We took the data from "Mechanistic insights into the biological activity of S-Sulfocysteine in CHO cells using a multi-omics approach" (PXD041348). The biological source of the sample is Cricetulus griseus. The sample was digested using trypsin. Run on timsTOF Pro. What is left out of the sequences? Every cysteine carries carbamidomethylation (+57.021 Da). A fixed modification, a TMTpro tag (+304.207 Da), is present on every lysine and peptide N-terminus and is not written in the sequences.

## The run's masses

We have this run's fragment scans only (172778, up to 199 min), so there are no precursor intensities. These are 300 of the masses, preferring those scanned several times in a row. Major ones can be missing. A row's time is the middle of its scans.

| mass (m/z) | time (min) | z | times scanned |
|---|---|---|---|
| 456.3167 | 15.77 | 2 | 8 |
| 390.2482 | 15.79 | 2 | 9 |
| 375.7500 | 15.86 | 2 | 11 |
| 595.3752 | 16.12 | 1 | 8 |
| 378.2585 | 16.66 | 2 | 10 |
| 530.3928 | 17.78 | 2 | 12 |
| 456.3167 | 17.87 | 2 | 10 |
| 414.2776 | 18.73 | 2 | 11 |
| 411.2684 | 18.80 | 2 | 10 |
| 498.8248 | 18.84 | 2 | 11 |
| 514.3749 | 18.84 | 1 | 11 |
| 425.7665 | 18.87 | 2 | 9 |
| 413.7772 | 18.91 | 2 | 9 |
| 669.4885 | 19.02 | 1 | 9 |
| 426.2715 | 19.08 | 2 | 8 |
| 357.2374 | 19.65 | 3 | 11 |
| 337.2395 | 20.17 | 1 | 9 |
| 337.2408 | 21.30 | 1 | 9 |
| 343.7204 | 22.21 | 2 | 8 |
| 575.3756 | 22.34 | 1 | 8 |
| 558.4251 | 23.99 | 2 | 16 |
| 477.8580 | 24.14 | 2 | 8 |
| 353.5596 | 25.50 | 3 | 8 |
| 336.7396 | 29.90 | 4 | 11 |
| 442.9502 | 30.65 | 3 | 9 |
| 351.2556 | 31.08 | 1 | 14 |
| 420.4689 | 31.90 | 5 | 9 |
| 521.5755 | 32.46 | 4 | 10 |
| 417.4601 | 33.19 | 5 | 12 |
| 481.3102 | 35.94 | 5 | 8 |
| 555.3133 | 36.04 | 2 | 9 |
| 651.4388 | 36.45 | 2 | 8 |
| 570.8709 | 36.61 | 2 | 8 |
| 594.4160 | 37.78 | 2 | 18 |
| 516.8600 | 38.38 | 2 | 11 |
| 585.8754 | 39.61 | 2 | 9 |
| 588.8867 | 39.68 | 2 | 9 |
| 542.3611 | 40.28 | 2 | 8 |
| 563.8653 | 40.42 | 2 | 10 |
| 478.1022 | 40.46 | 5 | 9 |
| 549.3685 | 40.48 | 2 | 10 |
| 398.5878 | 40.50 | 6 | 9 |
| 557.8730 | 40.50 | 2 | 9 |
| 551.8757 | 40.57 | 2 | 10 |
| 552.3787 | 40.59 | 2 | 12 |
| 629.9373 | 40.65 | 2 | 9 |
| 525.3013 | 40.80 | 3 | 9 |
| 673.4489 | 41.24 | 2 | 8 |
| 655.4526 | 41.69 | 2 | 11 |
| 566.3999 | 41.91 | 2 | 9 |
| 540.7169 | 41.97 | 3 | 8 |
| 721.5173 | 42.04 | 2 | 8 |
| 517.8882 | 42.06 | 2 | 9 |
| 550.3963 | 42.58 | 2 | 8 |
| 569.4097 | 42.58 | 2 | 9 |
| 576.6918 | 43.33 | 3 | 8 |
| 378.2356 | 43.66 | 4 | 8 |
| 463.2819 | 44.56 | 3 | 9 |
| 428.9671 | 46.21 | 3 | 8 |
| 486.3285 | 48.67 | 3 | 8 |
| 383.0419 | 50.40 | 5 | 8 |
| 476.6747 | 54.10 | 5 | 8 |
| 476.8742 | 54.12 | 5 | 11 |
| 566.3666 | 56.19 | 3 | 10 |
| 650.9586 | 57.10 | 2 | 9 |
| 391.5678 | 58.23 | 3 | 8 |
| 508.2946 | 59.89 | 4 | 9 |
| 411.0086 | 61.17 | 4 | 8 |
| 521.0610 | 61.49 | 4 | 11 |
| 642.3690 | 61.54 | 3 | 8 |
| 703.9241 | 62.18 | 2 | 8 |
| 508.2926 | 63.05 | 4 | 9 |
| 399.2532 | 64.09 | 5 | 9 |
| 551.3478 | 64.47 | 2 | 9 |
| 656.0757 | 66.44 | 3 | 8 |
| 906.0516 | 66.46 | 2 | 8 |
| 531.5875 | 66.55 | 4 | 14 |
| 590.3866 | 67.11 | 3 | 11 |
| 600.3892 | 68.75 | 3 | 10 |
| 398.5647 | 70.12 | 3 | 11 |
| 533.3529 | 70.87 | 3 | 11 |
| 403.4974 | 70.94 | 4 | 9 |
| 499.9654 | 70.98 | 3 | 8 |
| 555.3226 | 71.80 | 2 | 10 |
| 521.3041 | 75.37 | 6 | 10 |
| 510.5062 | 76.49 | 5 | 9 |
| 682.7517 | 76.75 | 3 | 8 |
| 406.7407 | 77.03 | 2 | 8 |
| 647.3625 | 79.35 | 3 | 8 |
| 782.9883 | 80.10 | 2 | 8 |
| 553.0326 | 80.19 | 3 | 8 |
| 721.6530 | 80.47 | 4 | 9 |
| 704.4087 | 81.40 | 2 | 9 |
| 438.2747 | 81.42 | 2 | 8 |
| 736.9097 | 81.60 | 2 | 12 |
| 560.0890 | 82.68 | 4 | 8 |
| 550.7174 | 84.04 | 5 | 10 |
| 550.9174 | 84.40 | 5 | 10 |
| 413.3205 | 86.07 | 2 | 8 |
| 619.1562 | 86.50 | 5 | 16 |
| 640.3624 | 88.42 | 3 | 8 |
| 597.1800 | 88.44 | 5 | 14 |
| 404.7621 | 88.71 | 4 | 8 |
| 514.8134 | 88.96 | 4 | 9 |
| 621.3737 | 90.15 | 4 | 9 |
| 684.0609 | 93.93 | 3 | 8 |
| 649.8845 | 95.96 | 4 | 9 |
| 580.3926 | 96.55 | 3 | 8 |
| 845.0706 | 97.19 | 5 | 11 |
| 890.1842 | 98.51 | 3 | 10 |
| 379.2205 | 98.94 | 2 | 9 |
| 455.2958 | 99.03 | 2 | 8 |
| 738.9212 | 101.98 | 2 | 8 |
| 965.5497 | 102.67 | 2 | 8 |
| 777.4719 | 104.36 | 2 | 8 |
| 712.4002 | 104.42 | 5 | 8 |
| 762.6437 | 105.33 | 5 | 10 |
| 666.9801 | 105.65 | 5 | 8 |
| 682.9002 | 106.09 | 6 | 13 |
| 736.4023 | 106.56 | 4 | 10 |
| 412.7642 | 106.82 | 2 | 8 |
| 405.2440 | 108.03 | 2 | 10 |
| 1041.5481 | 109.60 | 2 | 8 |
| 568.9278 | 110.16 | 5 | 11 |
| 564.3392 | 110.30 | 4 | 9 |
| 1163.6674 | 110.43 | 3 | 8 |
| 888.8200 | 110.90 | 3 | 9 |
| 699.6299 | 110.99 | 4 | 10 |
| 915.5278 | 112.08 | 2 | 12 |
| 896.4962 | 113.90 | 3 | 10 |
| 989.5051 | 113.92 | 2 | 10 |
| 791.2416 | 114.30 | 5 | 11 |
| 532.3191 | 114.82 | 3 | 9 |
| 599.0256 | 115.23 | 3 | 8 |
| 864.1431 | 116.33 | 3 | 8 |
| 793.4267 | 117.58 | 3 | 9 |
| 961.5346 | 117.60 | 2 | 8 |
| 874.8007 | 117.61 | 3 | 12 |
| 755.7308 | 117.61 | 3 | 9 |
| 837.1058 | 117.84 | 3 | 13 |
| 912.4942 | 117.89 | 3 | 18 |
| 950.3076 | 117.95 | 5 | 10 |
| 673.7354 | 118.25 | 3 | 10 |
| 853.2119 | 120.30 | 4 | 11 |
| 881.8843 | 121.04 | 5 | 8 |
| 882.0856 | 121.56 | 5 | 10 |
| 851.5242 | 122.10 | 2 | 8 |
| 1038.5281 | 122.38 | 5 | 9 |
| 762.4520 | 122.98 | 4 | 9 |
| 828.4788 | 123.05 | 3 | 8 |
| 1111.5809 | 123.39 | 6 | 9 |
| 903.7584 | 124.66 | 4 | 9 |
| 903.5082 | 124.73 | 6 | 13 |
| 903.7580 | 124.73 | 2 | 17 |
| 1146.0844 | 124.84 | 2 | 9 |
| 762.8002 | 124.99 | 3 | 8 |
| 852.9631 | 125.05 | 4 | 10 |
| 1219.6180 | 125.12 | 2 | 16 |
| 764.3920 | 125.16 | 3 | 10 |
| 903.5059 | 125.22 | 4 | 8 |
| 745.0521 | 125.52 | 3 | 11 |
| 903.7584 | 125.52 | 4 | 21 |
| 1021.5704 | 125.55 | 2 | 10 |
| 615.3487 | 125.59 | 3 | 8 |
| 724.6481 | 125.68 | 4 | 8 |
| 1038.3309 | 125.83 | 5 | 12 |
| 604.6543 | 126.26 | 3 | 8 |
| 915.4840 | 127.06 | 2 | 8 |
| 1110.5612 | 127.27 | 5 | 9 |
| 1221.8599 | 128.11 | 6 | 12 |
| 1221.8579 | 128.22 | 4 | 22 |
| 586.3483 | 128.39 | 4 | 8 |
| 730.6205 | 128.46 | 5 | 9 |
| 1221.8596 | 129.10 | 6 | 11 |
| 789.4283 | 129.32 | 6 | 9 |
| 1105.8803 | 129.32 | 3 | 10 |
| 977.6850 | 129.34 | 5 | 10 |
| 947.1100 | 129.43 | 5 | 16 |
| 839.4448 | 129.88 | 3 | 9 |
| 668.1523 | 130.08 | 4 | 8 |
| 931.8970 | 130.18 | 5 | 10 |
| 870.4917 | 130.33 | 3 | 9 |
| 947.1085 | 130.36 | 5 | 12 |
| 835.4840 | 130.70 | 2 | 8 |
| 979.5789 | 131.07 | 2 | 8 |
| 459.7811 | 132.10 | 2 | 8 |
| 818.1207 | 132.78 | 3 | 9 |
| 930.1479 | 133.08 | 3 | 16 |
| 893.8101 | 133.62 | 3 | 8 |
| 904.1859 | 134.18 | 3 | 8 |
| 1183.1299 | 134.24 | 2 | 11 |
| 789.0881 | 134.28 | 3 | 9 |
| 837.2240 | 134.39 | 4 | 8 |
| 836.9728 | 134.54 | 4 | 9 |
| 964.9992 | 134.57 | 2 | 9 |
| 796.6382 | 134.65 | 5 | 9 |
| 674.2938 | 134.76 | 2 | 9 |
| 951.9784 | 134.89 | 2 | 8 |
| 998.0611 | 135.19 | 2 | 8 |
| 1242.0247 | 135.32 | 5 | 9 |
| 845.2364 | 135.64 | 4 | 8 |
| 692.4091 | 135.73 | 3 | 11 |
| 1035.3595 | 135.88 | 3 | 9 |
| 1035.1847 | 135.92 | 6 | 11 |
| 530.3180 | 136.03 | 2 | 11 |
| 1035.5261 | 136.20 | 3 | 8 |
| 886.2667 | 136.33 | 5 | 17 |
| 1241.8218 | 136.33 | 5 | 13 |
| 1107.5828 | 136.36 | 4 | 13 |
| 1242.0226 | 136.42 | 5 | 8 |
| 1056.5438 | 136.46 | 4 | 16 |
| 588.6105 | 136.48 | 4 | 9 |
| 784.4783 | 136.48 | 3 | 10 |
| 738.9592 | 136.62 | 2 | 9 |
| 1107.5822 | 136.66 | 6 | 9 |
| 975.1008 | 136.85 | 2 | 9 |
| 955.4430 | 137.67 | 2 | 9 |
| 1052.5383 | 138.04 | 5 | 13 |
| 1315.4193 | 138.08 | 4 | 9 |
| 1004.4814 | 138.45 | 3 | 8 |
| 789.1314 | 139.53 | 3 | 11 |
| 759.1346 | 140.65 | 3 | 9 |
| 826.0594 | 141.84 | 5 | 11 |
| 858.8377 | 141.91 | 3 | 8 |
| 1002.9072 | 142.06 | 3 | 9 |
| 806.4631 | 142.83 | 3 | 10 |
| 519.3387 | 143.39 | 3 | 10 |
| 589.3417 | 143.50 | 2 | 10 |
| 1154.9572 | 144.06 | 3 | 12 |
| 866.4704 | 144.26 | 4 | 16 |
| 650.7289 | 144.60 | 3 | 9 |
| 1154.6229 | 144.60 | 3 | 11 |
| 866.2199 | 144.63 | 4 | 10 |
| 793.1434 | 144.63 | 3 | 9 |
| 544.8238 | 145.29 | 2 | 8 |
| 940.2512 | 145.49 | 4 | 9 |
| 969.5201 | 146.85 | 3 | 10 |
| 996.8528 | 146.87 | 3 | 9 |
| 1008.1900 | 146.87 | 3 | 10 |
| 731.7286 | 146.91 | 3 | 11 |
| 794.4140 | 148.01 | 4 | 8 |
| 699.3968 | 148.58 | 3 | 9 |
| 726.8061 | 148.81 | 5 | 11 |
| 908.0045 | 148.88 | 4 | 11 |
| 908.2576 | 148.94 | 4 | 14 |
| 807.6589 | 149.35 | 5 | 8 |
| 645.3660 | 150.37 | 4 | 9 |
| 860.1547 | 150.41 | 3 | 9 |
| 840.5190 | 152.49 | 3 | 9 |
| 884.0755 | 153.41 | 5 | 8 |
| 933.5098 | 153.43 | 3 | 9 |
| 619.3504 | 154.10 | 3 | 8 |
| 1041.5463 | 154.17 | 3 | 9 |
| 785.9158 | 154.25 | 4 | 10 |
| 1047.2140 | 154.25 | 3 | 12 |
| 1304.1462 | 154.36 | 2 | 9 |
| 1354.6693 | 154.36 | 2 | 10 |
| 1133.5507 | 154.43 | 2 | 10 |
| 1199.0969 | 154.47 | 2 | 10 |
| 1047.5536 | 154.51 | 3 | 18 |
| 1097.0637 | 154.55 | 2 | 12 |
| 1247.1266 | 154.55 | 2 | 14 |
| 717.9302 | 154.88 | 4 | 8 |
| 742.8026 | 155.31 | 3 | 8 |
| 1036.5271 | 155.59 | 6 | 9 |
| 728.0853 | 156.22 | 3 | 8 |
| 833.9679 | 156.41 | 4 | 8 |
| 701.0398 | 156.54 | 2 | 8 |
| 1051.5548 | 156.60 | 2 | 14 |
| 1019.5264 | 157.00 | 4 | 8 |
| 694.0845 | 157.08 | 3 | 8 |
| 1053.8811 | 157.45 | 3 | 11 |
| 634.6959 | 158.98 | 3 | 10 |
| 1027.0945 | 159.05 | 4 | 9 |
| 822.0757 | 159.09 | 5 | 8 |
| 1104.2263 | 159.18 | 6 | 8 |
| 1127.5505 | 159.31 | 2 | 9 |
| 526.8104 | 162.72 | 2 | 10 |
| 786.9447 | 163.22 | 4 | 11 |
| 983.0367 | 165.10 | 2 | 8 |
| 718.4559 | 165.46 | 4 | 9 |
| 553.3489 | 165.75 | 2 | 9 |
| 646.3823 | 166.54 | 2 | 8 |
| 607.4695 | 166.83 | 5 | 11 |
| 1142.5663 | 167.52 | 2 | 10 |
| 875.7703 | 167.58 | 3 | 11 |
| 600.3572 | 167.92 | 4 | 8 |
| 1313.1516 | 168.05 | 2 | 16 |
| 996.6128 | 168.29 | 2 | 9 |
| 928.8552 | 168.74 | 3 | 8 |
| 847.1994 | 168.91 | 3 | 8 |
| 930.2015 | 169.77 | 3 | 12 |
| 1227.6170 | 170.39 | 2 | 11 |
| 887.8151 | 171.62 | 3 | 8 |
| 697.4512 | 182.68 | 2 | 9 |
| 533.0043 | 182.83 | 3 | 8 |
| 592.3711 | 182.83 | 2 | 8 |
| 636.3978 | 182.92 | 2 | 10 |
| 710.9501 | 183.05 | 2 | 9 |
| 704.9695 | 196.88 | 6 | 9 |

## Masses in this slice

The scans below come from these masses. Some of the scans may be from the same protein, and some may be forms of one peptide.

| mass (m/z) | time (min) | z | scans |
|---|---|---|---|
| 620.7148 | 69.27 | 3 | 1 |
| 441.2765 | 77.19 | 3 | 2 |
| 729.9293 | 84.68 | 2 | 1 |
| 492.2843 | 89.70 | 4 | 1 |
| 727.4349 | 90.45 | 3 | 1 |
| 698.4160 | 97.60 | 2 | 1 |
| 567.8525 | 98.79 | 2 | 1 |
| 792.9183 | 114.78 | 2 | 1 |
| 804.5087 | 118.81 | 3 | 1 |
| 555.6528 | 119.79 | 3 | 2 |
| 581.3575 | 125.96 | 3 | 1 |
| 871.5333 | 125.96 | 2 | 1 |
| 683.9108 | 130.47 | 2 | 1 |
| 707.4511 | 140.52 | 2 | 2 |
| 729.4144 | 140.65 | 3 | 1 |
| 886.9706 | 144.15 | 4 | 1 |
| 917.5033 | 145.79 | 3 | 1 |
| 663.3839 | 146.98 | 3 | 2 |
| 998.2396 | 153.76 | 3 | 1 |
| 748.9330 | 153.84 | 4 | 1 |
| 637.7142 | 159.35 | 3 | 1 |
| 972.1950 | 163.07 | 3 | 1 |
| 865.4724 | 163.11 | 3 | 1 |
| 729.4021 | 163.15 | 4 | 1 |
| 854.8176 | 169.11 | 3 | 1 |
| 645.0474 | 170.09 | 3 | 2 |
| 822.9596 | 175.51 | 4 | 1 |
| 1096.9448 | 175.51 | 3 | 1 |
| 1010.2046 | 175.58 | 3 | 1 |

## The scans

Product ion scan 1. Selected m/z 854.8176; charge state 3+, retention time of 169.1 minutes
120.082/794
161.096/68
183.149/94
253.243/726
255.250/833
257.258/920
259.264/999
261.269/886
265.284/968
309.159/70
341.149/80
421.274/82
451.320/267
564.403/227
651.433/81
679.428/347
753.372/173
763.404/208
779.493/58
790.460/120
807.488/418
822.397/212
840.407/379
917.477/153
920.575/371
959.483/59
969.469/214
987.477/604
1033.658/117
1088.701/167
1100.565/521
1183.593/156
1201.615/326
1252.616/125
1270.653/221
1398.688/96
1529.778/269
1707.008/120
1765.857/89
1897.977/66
Assigned peaks: 120.082 = imm(F) | 451.320 = y1 | 564.403 = y2 | 679.428 = y3 | 753.372 = b4 | 790.460 = y4-17 | 807.488 = y4 | 822.397 = b5-18 | 840.407 = b5 | 920.575 = y5 | 959.483 = a6 | 969.469 = b6-18 | 987.477 = b6 | 1033.658 = y6 | 1100.565 = b7 | 1183.593 = b8-18 | 1201.615 = b8 | 1398.688 = b10-18 | 1529.778 = b11
Best hit: TMTDSFLTSQLLLQDLK (99%)

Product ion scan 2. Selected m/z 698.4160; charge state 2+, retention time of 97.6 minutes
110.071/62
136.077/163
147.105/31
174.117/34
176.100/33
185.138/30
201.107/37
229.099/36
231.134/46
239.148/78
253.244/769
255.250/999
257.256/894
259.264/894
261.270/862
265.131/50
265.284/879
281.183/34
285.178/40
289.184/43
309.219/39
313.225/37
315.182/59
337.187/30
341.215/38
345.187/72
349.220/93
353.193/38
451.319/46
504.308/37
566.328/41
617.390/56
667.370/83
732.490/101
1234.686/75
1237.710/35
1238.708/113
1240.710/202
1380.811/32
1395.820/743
Assigned peaks: 136.077 = imm(Y) | 504.308 = b3 | 617.390 = b4 | 1395.820 = prec
Best hit: GAALVTAVAYR (55%); alternatively anything else (45%)

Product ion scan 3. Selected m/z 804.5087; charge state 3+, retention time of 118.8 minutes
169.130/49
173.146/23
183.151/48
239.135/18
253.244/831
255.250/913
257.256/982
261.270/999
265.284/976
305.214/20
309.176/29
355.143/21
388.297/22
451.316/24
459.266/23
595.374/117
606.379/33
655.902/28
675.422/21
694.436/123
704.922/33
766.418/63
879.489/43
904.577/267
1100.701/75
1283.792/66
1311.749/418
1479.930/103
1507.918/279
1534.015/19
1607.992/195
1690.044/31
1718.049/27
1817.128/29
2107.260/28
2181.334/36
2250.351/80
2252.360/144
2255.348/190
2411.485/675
Assigned peaks: 305.214 = whole tag | 451.316 = y1 | 595.374 = y3 | 606.379 = b3 | 694.436 = y4 | 704.922 = b7^2+ | 766.418 = b4 | 879.489 = b5 | 904.577 = y6 | 1100.701 = y8 | 1479.930 = a8 | 1507.918 = b8 | 1718.049 = b10 | 1817.128 = b11 | 2411.485 = prec
Best hit: STLCLKPVPIVGSK (90%)

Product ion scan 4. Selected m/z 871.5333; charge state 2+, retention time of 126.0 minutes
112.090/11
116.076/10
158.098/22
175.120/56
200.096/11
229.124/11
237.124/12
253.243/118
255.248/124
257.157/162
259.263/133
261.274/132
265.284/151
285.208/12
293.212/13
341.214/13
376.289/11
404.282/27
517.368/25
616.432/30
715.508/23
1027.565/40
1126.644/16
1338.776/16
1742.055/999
Assigned peaks: 175.120 = y1 | 376.289 = a1 | 404.282 = b1 | 517.368 = b2 | 616.432 = b3 | 715.508 = b4 | 1027.565 = y12 | 1126.644 = y13 | 1338.776 = y15 | 1742.055 = prec
Best hit: VLVVGGGIAGLGAAQR (90%)

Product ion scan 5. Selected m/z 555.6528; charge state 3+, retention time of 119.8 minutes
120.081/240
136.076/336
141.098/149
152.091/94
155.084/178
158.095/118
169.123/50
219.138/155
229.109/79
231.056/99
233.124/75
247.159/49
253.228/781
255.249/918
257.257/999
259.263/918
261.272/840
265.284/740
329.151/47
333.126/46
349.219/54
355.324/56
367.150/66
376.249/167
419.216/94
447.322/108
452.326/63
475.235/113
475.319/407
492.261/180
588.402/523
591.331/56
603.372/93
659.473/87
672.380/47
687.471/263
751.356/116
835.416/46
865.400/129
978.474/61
Assigned peaks: 136.076 = imm(Y) | 158.095 = y1-17 | 376.249 = b1 | 447.322 = a2 | 475.235 = y4-17 | 475.319 = b2 | 492.261 = y4 | 588.402 = b3 | 591.331 = y5 | 659.473 = a4 | 687.471 = b4 | 751.356 = y6 | 865.400 = y7 | 978.474 = y8
Best hit: AVLVLNCVGPYR (99%)

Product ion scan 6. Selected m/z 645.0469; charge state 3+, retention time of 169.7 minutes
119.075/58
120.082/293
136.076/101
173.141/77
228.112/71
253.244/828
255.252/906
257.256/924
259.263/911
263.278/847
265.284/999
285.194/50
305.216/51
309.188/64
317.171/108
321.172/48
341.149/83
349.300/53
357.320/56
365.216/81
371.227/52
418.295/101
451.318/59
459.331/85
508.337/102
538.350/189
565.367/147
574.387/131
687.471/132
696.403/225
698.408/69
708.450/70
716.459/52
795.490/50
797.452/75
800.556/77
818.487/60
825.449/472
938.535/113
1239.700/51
Assigned peaks: 120.082 = imm(F) | 305.216 = whole tag | 418.295 = b1 | 451.318 = y1 | 538.350 = y2 | 565.367 = b2 | 696.403 = b3 | 708.450 = y4 | 795.490 = y5 | 797.452 = a4 | 825.449 = b4 | 938.535 = b5
Best hit: IFMELVTSGLSK (99%)

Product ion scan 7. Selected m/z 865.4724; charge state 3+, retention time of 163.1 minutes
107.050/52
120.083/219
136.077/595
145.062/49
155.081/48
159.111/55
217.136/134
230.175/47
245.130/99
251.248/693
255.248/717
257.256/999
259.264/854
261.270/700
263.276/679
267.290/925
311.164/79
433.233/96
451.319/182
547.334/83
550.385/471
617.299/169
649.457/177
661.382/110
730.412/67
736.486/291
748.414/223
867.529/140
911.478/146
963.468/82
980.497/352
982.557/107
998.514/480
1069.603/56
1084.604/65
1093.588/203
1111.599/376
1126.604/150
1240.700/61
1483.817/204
Assigned peaks: 120.083 = imm(F) | 136.077 = imm(Y) | 145.062 = internal GS | 245.130 = internal PF | 451.319 = y1 | 547.334 = b2 | 550.385 = y2 | 649.457 = y3 | 661.382 = b3 | 730.412 = b4-18 | 736.486 = y4 | 748.414 = b4 | 867.529 = y5 | 911.478 = b5 | 980.497 = b6-18 | 982.557 = y6 | 998.514 = b6 | 1069.603 = y7 | 1093.588 = b7-18 | 1111.599 = b7 | 1126.604 = y8 | 1483.817 = y11
Best hit: ELNSYSIPFLGSDMSVVK (99%)

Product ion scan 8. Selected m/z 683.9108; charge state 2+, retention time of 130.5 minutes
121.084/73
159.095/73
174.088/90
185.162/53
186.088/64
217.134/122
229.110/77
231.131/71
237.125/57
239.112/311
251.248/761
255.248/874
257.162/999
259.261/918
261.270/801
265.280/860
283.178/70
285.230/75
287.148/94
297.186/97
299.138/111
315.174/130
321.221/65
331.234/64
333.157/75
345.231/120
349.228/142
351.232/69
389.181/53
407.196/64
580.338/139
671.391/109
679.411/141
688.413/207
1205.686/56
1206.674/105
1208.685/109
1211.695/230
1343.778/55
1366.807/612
Assigned peaks: 257.162 = y2-17 | 580.338 = b2 | 671.391 = y6-17 | 679.411 = b3 | 688.413 = y6
Best hit: QFVPFGLVR (90%)

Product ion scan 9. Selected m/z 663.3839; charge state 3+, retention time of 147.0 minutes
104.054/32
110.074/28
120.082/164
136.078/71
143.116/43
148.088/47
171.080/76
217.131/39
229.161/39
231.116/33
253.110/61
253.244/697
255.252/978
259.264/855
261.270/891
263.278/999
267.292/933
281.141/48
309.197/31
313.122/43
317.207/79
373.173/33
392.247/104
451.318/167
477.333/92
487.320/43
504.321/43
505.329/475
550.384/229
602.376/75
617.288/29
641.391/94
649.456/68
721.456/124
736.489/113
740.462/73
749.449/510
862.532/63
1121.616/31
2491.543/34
Against scan 7, the neutral mass is about 606.27 Da lighter. Recurring here: scan 7's y1, y2, y3 and y4. Moved by the same mass: that scan's b6 to 392.247 (b1 here), b7 to 505.329 (b2 here).
Assigned peaks: 104.054 = imm(M) | 120.082 = imm(F) | 373.173 = internal LGSD | 392.247 = b1 | 451.318 = y1 | 477.333 = a2 | 487.320 = b2-18 | 505.329 = b2 | 550.384 = y2 | 602.376 = b3 | 617.288 = internal PFLGSD | 649.456 = y3 | 721.456 = a4 | 736.489 = y4 | 749.449 = b4 | 862.532 = b5 | 1121.616 = b8
Best hit: SIPFLGSDMSVVK (99%)

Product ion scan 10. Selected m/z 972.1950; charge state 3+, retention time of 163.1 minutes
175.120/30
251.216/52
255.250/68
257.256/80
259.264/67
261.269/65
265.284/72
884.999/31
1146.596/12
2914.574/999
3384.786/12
Assigned peaks: 175.120 = y1 | 884.999 = b13^2+ | 1146.596 = y10 | 2914.574 = prec
Best hit: EMIQLPGTRPILDPSNFLGLQDR (60%); alternatively anything else (40%)

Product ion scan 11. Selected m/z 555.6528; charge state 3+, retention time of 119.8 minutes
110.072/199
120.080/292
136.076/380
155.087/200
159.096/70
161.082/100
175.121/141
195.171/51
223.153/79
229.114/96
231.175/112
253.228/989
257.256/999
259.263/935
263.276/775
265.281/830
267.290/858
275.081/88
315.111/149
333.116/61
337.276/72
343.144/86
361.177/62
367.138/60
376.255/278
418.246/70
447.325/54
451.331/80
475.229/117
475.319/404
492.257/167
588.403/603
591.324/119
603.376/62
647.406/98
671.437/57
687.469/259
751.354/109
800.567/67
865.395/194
The same precursor as scan 5 and at about the same time. The peaks in common include that scan's b1, b2, b3, b4, y4, y5, y6 and y7.
Assigned peaks: 136.076 = imm(Y) | 161.082 = y2-17^2+ | 175.121 = y1 | 376.255 = b1 | 447.325 = a2 | 475.229 = y4-17 | 475.319 = b2 | 492.257 = y4 | 588.403 = b3 | 591.324 = y5 | 687.469 = b4 | 751.354 = y6 | 800.567 = b5 | 865.395 = y7
Best hit: AVLVLNCVGPYR (99%)

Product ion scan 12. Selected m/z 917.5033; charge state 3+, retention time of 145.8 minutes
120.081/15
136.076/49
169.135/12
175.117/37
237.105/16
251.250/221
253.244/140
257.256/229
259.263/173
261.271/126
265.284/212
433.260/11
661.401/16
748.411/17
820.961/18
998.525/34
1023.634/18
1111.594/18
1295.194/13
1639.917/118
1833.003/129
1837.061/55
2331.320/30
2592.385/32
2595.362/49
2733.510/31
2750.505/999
Against scan 7, the neutral mass is about 156.09 Da heavier. Shared peaks include that scan's b4, b6 and b7. Shifted by that mass: that scan's y5 to 1023.634 (y6 here), y11 to 1639.917 (y12 here).
Assigned peaks: 120.081 = imm(F) | 136.076 = imm(Y) | 175.117 = y1 | 748.411 = b4 | 998.525 = b6 | 1023.634 = y6 | 1111.594 = b7 | 1639.917 = y12 | 2750.505 = prec
Best hit: ELNSYSIPFLGSDMSVVKR (90%)

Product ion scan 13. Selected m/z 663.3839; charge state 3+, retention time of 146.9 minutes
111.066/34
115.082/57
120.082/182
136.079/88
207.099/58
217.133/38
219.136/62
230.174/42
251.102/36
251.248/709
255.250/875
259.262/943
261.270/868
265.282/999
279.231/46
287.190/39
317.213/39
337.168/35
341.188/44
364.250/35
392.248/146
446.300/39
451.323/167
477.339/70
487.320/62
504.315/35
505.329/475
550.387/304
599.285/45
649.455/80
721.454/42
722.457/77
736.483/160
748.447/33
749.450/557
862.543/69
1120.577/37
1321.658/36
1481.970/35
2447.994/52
Same precursor as scan 9 and at about the same time. The peaks in common include scan 9's b1, b2, b4, b5, y1, y2, y3 and y4.
Assigned peaks: 120.082 = imm(F) | 364.250 = a1 | 392.248 = b1 | 451.323 = y1 | 477.339 = a2 | 487.320 = b2-18 | 505.329 = b2 | 550.387 = y2 | 649.455 = y3 | 721.454 = a4 | 736.483 = y4 | 749.450 = b4 | 862.543 = b5 | 1321.658 = b10-18
Best hit: SIPFLGSDMSVVK (99%)

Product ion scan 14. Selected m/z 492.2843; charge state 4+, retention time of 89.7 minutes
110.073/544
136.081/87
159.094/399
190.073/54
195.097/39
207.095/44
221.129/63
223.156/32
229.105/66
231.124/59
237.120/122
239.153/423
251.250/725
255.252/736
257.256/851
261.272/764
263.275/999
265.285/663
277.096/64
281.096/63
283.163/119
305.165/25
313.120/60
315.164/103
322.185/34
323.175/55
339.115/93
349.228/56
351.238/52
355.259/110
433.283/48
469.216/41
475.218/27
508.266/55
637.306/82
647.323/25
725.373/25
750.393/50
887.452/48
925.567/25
Assigned peaks: 110.073 = imm(H) | 159.094 = imm(W) | 305.165 = y2-17 | 322.185 = y2 | 433.283 = b2^2+ | 508.266 = y3 | 637.306 = y4 | 750.393 = y5 | 887.452 = y6
Best hit: QKVDHIEWFR (90%)

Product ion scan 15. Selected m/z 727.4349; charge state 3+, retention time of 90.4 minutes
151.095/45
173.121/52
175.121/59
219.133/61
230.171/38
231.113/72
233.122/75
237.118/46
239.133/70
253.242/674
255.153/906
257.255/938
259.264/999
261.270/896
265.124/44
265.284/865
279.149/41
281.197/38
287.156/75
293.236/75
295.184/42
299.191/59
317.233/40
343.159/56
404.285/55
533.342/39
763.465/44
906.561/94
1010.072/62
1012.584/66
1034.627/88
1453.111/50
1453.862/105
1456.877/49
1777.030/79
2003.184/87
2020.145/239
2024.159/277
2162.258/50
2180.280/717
Assigned peaks: 175.121 = y1 | 404.285 = b1 | 906.561 = y5 | 1034.627 = y6 | 1777.030 = y13
Best hit: VELSTVNVQTTKPR (90%)

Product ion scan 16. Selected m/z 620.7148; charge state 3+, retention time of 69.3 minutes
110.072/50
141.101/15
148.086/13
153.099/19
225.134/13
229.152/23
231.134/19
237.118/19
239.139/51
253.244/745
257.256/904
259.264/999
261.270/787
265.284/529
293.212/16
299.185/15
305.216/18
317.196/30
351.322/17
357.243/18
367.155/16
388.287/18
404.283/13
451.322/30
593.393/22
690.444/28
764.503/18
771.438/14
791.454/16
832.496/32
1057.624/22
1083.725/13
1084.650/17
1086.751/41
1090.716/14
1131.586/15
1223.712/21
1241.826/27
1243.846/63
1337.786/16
Assigned peaks: 305.216 = whole tag | 451.322 = y1 | 593.393 = y3 | 690.444 = y4 | 832.496 = b5 | 1057.624 = b7
Best hit: RVTGNPQLPAAK (90%)

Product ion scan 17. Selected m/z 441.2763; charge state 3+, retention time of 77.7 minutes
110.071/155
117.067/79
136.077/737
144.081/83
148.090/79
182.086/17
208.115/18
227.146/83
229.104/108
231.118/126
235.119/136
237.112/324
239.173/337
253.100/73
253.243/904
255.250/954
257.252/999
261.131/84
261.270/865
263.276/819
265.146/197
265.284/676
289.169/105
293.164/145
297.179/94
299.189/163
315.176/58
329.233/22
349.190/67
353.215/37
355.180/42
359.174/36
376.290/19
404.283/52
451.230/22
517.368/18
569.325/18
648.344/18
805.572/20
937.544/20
Assigned peaks: none
Best hit: no confident match

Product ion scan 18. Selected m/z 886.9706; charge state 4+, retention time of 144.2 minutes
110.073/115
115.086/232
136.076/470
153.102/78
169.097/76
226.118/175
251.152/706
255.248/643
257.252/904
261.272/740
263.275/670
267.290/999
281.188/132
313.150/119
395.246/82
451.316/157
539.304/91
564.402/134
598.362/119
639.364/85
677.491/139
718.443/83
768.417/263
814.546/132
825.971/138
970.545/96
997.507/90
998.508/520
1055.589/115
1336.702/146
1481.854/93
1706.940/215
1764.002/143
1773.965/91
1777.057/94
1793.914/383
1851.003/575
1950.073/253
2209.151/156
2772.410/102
Assigned peaks: 110.073 = imm(H) | 136.076 = imm(Y) | 226.118 = internal GPA | 313.150 = internal SGPA | 451.316 = y1 | 564.402 = y2 | 677.491 = y3 | 768.417 = b4 | 814.546 = y4 | 998.508 = b6 | 1336.702 = b9 | 1481.854 = y10 | 1706.940 = y13 | 1851.003 = y15 | 1950.073 = y16 | 2209.151 = y18
Best hit: FSTQETPQICVVGSGPAGFYTAQHLLK (90%)

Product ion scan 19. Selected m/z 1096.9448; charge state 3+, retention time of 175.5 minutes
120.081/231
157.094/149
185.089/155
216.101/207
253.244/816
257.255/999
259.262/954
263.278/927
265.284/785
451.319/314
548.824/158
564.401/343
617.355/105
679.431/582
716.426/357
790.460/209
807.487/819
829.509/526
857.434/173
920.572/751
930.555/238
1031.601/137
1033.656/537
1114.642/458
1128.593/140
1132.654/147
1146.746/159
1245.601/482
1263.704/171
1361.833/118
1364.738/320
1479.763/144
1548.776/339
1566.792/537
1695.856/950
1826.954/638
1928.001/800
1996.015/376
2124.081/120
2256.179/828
Compared with scan 1, the neutral mass is about 726.38 Da heavier. Recurring here: scan 1's y1, y2, y3, y4, y5 and y6. Shifted by that mass: scan 1's b4 to 1479.763 (b12 here), b5 to 1566.792 (b13 here), b7 to 1826.954 (b15 here), b8 to 1928.001 (b16 here), b11 to 2256.179 (b19 here).
Assigned peaks: 120.081 = imm(F) | 451.319 = y1 | 564.401 = y2 | 617.355 = b4 | 679.431 = y3 | 716.426 = b5 | 790.460 = y4-17 | 807.487 = y4 | 829.509 = b6 | 920.572 = y5 | 930.555 = b7 | 1031.601 = b8 | 1033.656 = y6 | 1114.642 = b9-18 | 1132.654 = b9 | 1146.746 = y7 | 1263.704 = b10 | 1361.833 = y9 | 1364.738 = b11 | 1479.763 = b12 | 1548.776 = b13-18 | 1566.792 = b13 | 1695.856 = b14-18 | 1826.954 = b15 | 1928.001 = b16 | 2256.179 = b19
Best hit: GPTGVITTTMTDSFLTSQLLLQDLK (99%)

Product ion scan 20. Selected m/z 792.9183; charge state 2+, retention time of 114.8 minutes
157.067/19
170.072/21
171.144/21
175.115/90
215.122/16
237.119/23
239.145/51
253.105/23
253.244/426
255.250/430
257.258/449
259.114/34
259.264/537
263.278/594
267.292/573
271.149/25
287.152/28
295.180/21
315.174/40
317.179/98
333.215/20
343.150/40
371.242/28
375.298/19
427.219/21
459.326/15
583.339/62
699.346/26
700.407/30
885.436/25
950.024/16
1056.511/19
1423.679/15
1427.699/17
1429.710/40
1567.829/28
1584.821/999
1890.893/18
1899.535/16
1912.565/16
Assigned peaks: 699.346 = b3 | 700.407 = y7 | 885.436 = b4 | 1584.821 = prec
Best hit: CSFWGNVVVGR (60%); alternatively anything else (40%)

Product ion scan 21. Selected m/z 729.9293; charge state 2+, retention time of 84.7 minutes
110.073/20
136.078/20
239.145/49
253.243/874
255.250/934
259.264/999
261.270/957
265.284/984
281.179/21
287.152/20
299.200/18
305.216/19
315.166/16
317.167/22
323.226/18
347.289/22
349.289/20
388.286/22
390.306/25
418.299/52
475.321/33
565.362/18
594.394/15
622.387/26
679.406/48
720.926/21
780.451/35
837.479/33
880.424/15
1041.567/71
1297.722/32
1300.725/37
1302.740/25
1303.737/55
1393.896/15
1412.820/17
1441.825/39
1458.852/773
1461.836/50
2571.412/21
Assigned peaks: 305.216 = whole tag | 390.306 = a1 | 418.299 = b1 | 475.321 = b2 | 565.362 = y2 | 594.394 = a3 | 622.387 = b3 | 679.406 = b4 | 720.926 = prec-18^2+ | 780.451 = b5 | 837.479 = y5 | 1041.567 = y7 | 1458.852 = prec
Best hit: IGFGTNNK (90%)

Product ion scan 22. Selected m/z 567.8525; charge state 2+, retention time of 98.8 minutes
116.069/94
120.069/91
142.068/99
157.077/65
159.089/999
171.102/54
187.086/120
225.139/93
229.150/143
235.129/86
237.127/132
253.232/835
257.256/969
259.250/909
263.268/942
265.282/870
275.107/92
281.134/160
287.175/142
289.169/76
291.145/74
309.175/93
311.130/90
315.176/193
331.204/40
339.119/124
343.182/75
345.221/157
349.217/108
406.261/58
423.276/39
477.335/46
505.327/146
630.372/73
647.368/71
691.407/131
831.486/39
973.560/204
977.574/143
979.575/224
Assigned peaks: 159.089 = imm(W) | 331.204 = y3 | 406.261 = b1 | 477.335 = a2 | 505.327 = b2 | 630.372 = y5 | 691.407 = b3
Best hit: TVWIVGR (95%)

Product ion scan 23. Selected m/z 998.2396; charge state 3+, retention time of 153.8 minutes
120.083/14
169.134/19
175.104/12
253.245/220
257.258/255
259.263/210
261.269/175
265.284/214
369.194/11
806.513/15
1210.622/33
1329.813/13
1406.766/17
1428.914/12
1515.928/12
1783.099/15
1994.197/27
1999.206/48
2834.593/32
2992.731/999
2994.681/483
Assigned peaks: 120.083 = imm(F) | 1210.622 = b8 | 1329.813 = y6 | 1406.766 = b10 | 1428.914 = y7 | 1515.928 = y8 | 1783.099 = y11 | 2992.731 = prec
Best hit: EFLNATETPVASVGEFLKK (90%)

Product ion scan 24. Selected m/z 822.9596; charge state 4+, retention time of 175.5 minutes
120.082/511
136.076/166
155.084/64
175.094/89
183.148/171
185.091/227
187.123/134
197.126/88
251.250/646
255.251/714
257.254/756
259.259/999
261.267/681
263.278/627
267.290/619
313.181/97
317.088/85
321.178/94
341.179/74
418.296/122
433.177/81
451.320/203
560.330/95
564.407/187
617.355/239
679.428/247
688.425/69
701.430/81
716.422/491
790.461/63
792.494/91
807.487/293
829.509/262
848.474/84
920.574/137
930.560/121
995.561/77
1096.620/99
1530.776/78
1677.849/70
The same neutral mass as scan 19, in a different charge state and at about the same time. The peaks in common include that scan's b5, b6, b7, y1, y2, y3, y4 and y5.
Assigned peaks: 120.082 = imm(F) | 451.320 = y1 | 560.330 = b3 | 564.407 = y2 | 617.355 = b4 | 679.428 = y3 | 688.425 = a5 | 716.422 = b5 | 790.461 = y4-17 | 807.487 = y4 | 829.509 = b6 | 920.574 = y5 | 930.560 = b7
Best hit: GPTGVITTTMTDSFLTSQLLLQDLK (90%)

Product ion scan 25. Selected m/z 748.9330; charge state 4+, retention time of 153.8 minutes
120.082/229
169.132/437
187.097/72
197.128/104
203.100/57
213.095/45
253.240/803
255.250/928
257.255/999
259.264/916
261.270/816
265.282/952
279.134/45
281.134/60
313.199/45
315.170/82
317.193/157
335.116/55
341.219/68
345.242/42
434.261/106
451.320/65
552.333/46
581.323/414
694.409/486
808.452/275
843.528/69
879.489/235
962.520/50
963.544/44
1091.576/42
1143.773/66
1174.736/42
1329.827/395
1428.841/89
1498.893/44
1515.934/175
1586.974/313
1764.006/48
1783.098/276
Same neutral mass as scan 23, in a different charge state and at about the same time. The peaks in common include scan 23's y6, y8 and y11.
Assigned peaks: 120.082 = imm(F) | 434.261 = b1 | 451.320 = y1 | 581.323 = b2 | 694.409 = b3 | 808.452 = b4 | 843.528 = y10^2+ | 879.489 = b5 | 962.520 = b6-18 | 1091.576 = b7-18 | 1143.773 = y4 | 1329.827 = y6 | 1515.934 = y8 | 1586.974 = y9 | 1783.098 = y11
Best hit: EFLNATETPVASVGEFLKK (99%)

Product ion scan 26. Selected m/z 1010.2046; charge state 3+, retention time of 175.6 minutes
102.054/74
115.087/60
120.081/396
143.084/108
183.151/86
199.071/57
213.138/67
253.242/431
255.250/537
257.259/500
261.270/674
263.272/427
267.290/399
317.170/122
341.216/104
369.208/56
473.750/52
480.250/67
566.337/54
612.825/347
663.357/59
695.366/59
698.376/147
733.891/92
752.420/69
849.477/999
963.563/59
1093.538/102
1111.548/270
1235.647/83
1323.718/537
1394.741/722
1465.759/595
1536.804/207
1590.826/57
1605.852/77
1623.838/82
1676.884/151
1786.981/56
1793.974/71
Assigned peaks: 102.054 = imm(E) | 120.081 = imm(F) | 566.337 = y2 | 695.366 = b3 | 752.420 = y3 | 849.477 = y4 | 1093.538 = b7-18 | 1111.548 = b7 | 1235.647 = y8 | 1323.718 = b9 | 1394.741 = b10 | 1465.759 = b11 | 1536.804 = b12 | 1605.852 = b13-18 | 1623.838 = b13 | 1676.884 = b14-18 | 1786.981 = y15-18 | 1793.974 = b15
Best hit: NEFLSSELVAAASAVADSLPWDK (99%)

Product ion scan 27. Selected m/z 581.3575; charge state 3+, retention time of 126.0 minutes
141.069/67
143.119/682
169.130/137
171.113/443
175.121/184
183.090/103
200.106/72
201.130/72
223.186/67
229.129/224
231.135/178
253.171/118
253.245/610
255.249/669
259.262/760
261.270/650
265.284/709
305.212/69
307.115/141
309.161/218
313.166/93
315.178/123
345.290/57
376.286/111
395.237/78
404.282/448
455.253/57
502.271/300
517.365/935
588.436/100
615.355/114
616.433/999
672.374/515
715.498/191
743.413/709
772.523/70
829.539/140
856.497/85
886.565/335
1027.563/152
Same neutral mass as scan 4, in a different charge state and at about the same time. Shared peaks include that scan's b1, b2, b3, b4, y1 and y12.
Assigned peaks: 143.119 = internal GI-28 | 171.113 = internal GI | 175.121 = y1 | 305.212 = whole tag | 376.286 = a1 | 404.282 = b1 | 502.271 = y5 | 517.365 = b2 | 588.436 = a3 | 615.355 = y6 | 616.433 = b3 | 672.374 = y7 | 715.498 = b4 | 743.413 = y8 | 772.523 = b5 | 829.539 = b6 | 856.497 = y9 | 886.565 = b7 | 1027.563 = y12
Best hit: VLVVGGGIAGLGAAQR (99%)

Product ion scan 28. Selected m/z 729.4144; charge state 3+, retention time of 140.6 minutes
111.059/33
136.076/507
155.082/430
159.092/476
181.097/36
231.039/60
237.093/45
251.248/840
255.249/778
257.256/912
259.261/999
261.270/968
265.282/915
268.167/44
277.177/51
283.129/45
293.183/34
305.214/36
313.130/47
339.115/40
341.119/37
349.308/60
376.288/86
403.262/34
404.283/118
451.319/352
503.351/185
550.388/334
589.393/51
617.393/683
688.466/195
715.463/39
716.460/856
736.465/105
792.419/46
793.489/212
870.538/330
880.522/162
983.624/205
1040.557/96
Assigned peaks: 136.076 = imm(Y) | 155.082 = internal PG | 159.092 = imm(W) | 268.167 = internal PGL | 305.214 = whole tag | 376.288 = a1 | 404.283 = b1 | 451.319 = y1 | 503.351 = b2 | 550.388 = y2 | 589.393 = a3 | 617.393 = b3 | 688.466 = a4 | 716.460 = b4 | 736.465 = y3 | 793.489 = y4 | 870.538 = b6 | 880.522 = y5 | 983.624 = b7 | 1040.557 = y6
Best hit: VVNVPGLYCSGWVK (99%)

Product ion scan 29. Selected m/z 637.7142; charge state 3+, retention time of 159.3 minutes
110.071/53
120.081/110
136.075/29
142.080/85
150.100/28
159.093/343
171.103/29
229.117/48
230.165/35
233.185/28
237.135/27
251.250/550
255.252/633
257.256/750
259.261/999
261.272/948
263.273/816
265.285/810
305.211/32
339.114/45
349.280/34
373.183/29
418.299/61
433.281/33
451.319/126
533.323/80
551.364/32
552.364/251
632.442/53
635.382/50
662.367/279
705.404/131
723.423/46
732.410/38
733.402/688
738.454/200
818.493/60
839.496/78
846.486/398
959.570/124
Assigned peaks: 159.093 = imm(W) | 305.211 = whole tag | 418.299 = b1 | 451.319 = y1 | 533.323 = b2 | 552.364 = y2 | 662.367 = b3 | 705.404 = a4 | 733.402 = b4 | 818.493 = a5 | 839.496 = y4 | 846.486 = b5 | 959.570 = b6
Best hit: IDEAILITWTK (90%)

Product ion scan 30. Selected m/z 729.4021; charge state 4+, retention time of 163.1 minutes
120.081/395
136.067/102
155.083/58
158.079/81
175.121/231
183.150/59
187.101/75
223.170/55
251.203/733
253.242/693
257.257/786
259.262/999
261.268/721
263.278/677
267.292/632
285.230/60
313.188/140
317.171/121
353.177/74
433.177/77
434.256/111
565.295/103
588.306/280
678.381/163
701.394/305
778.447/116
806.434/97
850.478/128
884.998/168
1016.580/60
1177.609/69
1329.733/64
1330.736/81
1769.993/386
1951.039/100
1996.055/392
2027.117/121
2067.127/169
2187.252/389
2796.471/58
Assigned peaks: 120.081 = imm(F) | 175.121 = y1 | 434.256 = b1 | 565.295 = b2 | 588.306 = y5 | 678.381 = b3 | 701.394 = y6 | 778.447 = a4 | 806.434 = b4 | 884.998 = b13^2+ | 1016.580 = b6 | 1330.736 = b9 | 1996.055 = y18 | 2067.127 = b16
Best hit: EMIQLPGTRPILDPSNFLGLQDR (99%)

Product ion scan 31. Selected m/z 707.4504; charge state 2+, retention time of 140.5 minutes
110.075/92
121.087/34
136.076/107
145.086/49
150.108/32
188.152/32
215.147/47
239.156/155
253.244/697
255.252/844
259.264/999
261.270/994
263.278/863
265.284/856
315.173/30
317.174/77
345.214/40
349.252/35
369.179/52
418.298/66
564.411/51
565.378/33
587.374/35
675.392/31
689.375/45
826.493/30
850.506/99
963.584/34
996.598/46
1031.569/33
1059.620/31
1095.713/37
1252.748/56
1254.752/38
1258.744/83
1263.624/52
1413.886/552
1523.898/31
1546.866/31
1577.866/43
Assigned peaks: 418.298 = b1 | 564.411 = y2 | 826.493 = y4 | 850.506 = b5 | 963.584 = b6 | 996.598 = y6
Best hit: LGIFDIK (90%)

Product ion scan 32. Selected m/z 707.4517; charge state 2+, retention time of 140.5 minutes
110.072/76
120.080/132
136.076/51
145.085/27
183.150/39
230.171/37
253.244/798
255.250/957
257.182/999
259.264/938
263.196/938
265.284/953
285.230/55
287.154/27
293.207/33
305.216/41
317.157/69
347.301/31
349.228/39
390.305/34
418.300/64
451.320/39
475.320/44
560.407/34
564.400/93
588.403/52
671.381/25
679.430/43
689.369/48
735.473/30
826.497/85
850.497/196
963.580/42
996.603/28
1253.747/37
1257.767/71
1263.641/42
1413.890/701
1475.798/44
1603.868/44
The same precursor as scan 31 and at about the same time. The peaks in common include scan 31's b1, b5, b6, y2, y4 and y6.
Assigned peaks: 120.080 = imm(F) | 305.216 = whole tag | 390.305 = a1 | 418.300 = b1 | 451.320 = y1 | 475.320 = b2 | 560.407 = a3 | 564.400 = y2 | 588.403 = b3 | 679.430 = y3 | 735.473 = b4 | 826.497 = y4 | 850.497 = b5 | 963.580 = b6 | 996.603 = y6 | 1413.890 = prec
Best hit: LGIFDIK (90%)

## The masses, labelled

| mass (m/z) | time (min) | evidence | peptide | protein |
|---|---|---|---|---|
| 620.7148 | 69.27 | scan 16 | RVTGNPQLPAAK | Paox |
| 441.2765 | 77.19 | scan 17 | unknown | - |
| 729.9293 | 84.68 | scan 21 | IGFGTNNK | Paox |
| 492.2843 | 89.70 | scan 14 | QKVDHIEWFR | Mrps31 |
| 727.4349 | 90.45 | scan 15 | VELSTVNVQTTKPR | Mrps31 |
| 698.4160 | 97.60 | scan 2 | GAALVTAVAYR (uncertain) | Hk1, if the peptide is right |
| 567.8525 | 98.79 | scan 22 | TVWIVGR | Fdxr |
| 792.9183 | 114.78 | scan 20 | CSFWGNVVVGR (uncertain) | Fdxr, if the peptide is right |
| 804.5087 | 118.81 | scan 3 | STLCLKPVPIVGSK | Sccpdh |
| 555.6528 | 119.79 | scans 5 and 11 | AVLVLNCVGPYR | Sccpdh |
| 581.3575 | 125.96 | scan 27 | VLVVGGGIAGLGAAQR | Paox |
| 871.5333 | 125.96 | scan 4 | VLVVGGGIAGLGAAQR | Paox |
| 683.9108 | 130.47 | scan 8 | QFVPFGLVR | Fdxr |
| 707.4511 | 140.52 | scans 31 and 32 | LGIFDIK | Mrps31 |
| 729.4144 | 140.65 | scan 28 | VVNVPGLYCSGWVK | Fdxr |
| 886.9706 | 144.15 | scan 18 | FSTQETPQICVVGSGPAGFYTAQHLLK | Fdxr |
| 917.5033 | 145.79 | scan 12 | ELNSYSIPFLGSDMSVVKR | Sccpdh |
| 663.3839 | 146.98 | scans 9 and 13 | SIPFLGSDMSVVK | Sccpdh |
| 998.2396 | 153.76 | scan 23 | EFLNATETPVASVGEFLKK | Paox |
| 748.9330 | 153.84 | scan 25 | EFLNATETPVASVGEFLKK | Paox |
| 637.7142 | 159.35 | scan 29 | IDEAILITWTK | Hk1 |
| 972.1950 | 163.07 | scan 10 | EMIQLPGTRPILDPSNFLGLQDR (uncertain) | Fdxr, if the peptide is right |
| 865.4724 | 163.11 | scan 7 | ELNSYSIPFLGSDMSVVK | Sccpdh |
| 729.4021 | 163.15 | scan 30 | EMIQLPGTRPILDPSNFLGLQDR | Fdxr |
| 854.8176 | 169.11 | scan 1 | TMTDSFLTSQLLLQDLK | Fdxr |
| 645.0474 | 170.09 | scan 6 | IFMELVTSGLSK | Mrps31 |
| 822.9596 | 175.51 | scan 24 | GPTGVITTTMTDSFLTSQLLLQDLK | Fdxr |
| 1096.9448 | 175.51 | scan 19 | GPTGVITTTMTDSFLTSQLLLQDLK | Fdxr |
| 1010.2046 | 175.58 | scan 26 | NEFLSSELVAAASAVADSLPWDK | Mrps31 |

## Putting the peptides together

- Scans 1, 8, 18, 19, 22, 24, 28 and 30: 7 peptides of NADPH:adrenodoxin oxidoreductase, mitochondrial (Fdxr, A0A8C2LAK7). These scans cover residues 34-60, 73-81, 224-230, 245-267, 389-402 and 404-428 of its 493 residues. Scans 10 and 20 may belong here too.
- Scans 3, 5, 7, 9, 11, 12 and 13: 5 peptides of Saccharopine dehydrogenase-like oxidoreductase (Sccpdh, A0A3L7HIG1). These scans cover residues 92-103, 215-228 and 240-258 of its 429 residues.
- Scans 4, 16, 21, 23, 25 and 27: 4 peptides of Peroxisomal N(1)-acetyl-spermine/spermidine oxidase (Paox, A0A9J7FTU9). These scans cover residues 8-23, 135-153, 307-314 and 401-412 of its 503 residues.
- Scans 6, 14, 15, 26, 31 and 32: 5 peptides of Small ribosomal subunit protein mS31 (Mrps31, A0A061IIF5). These scans cover residues 99-112, 139-161, 248-254, 341-352 and 360-369 of its 387 residues.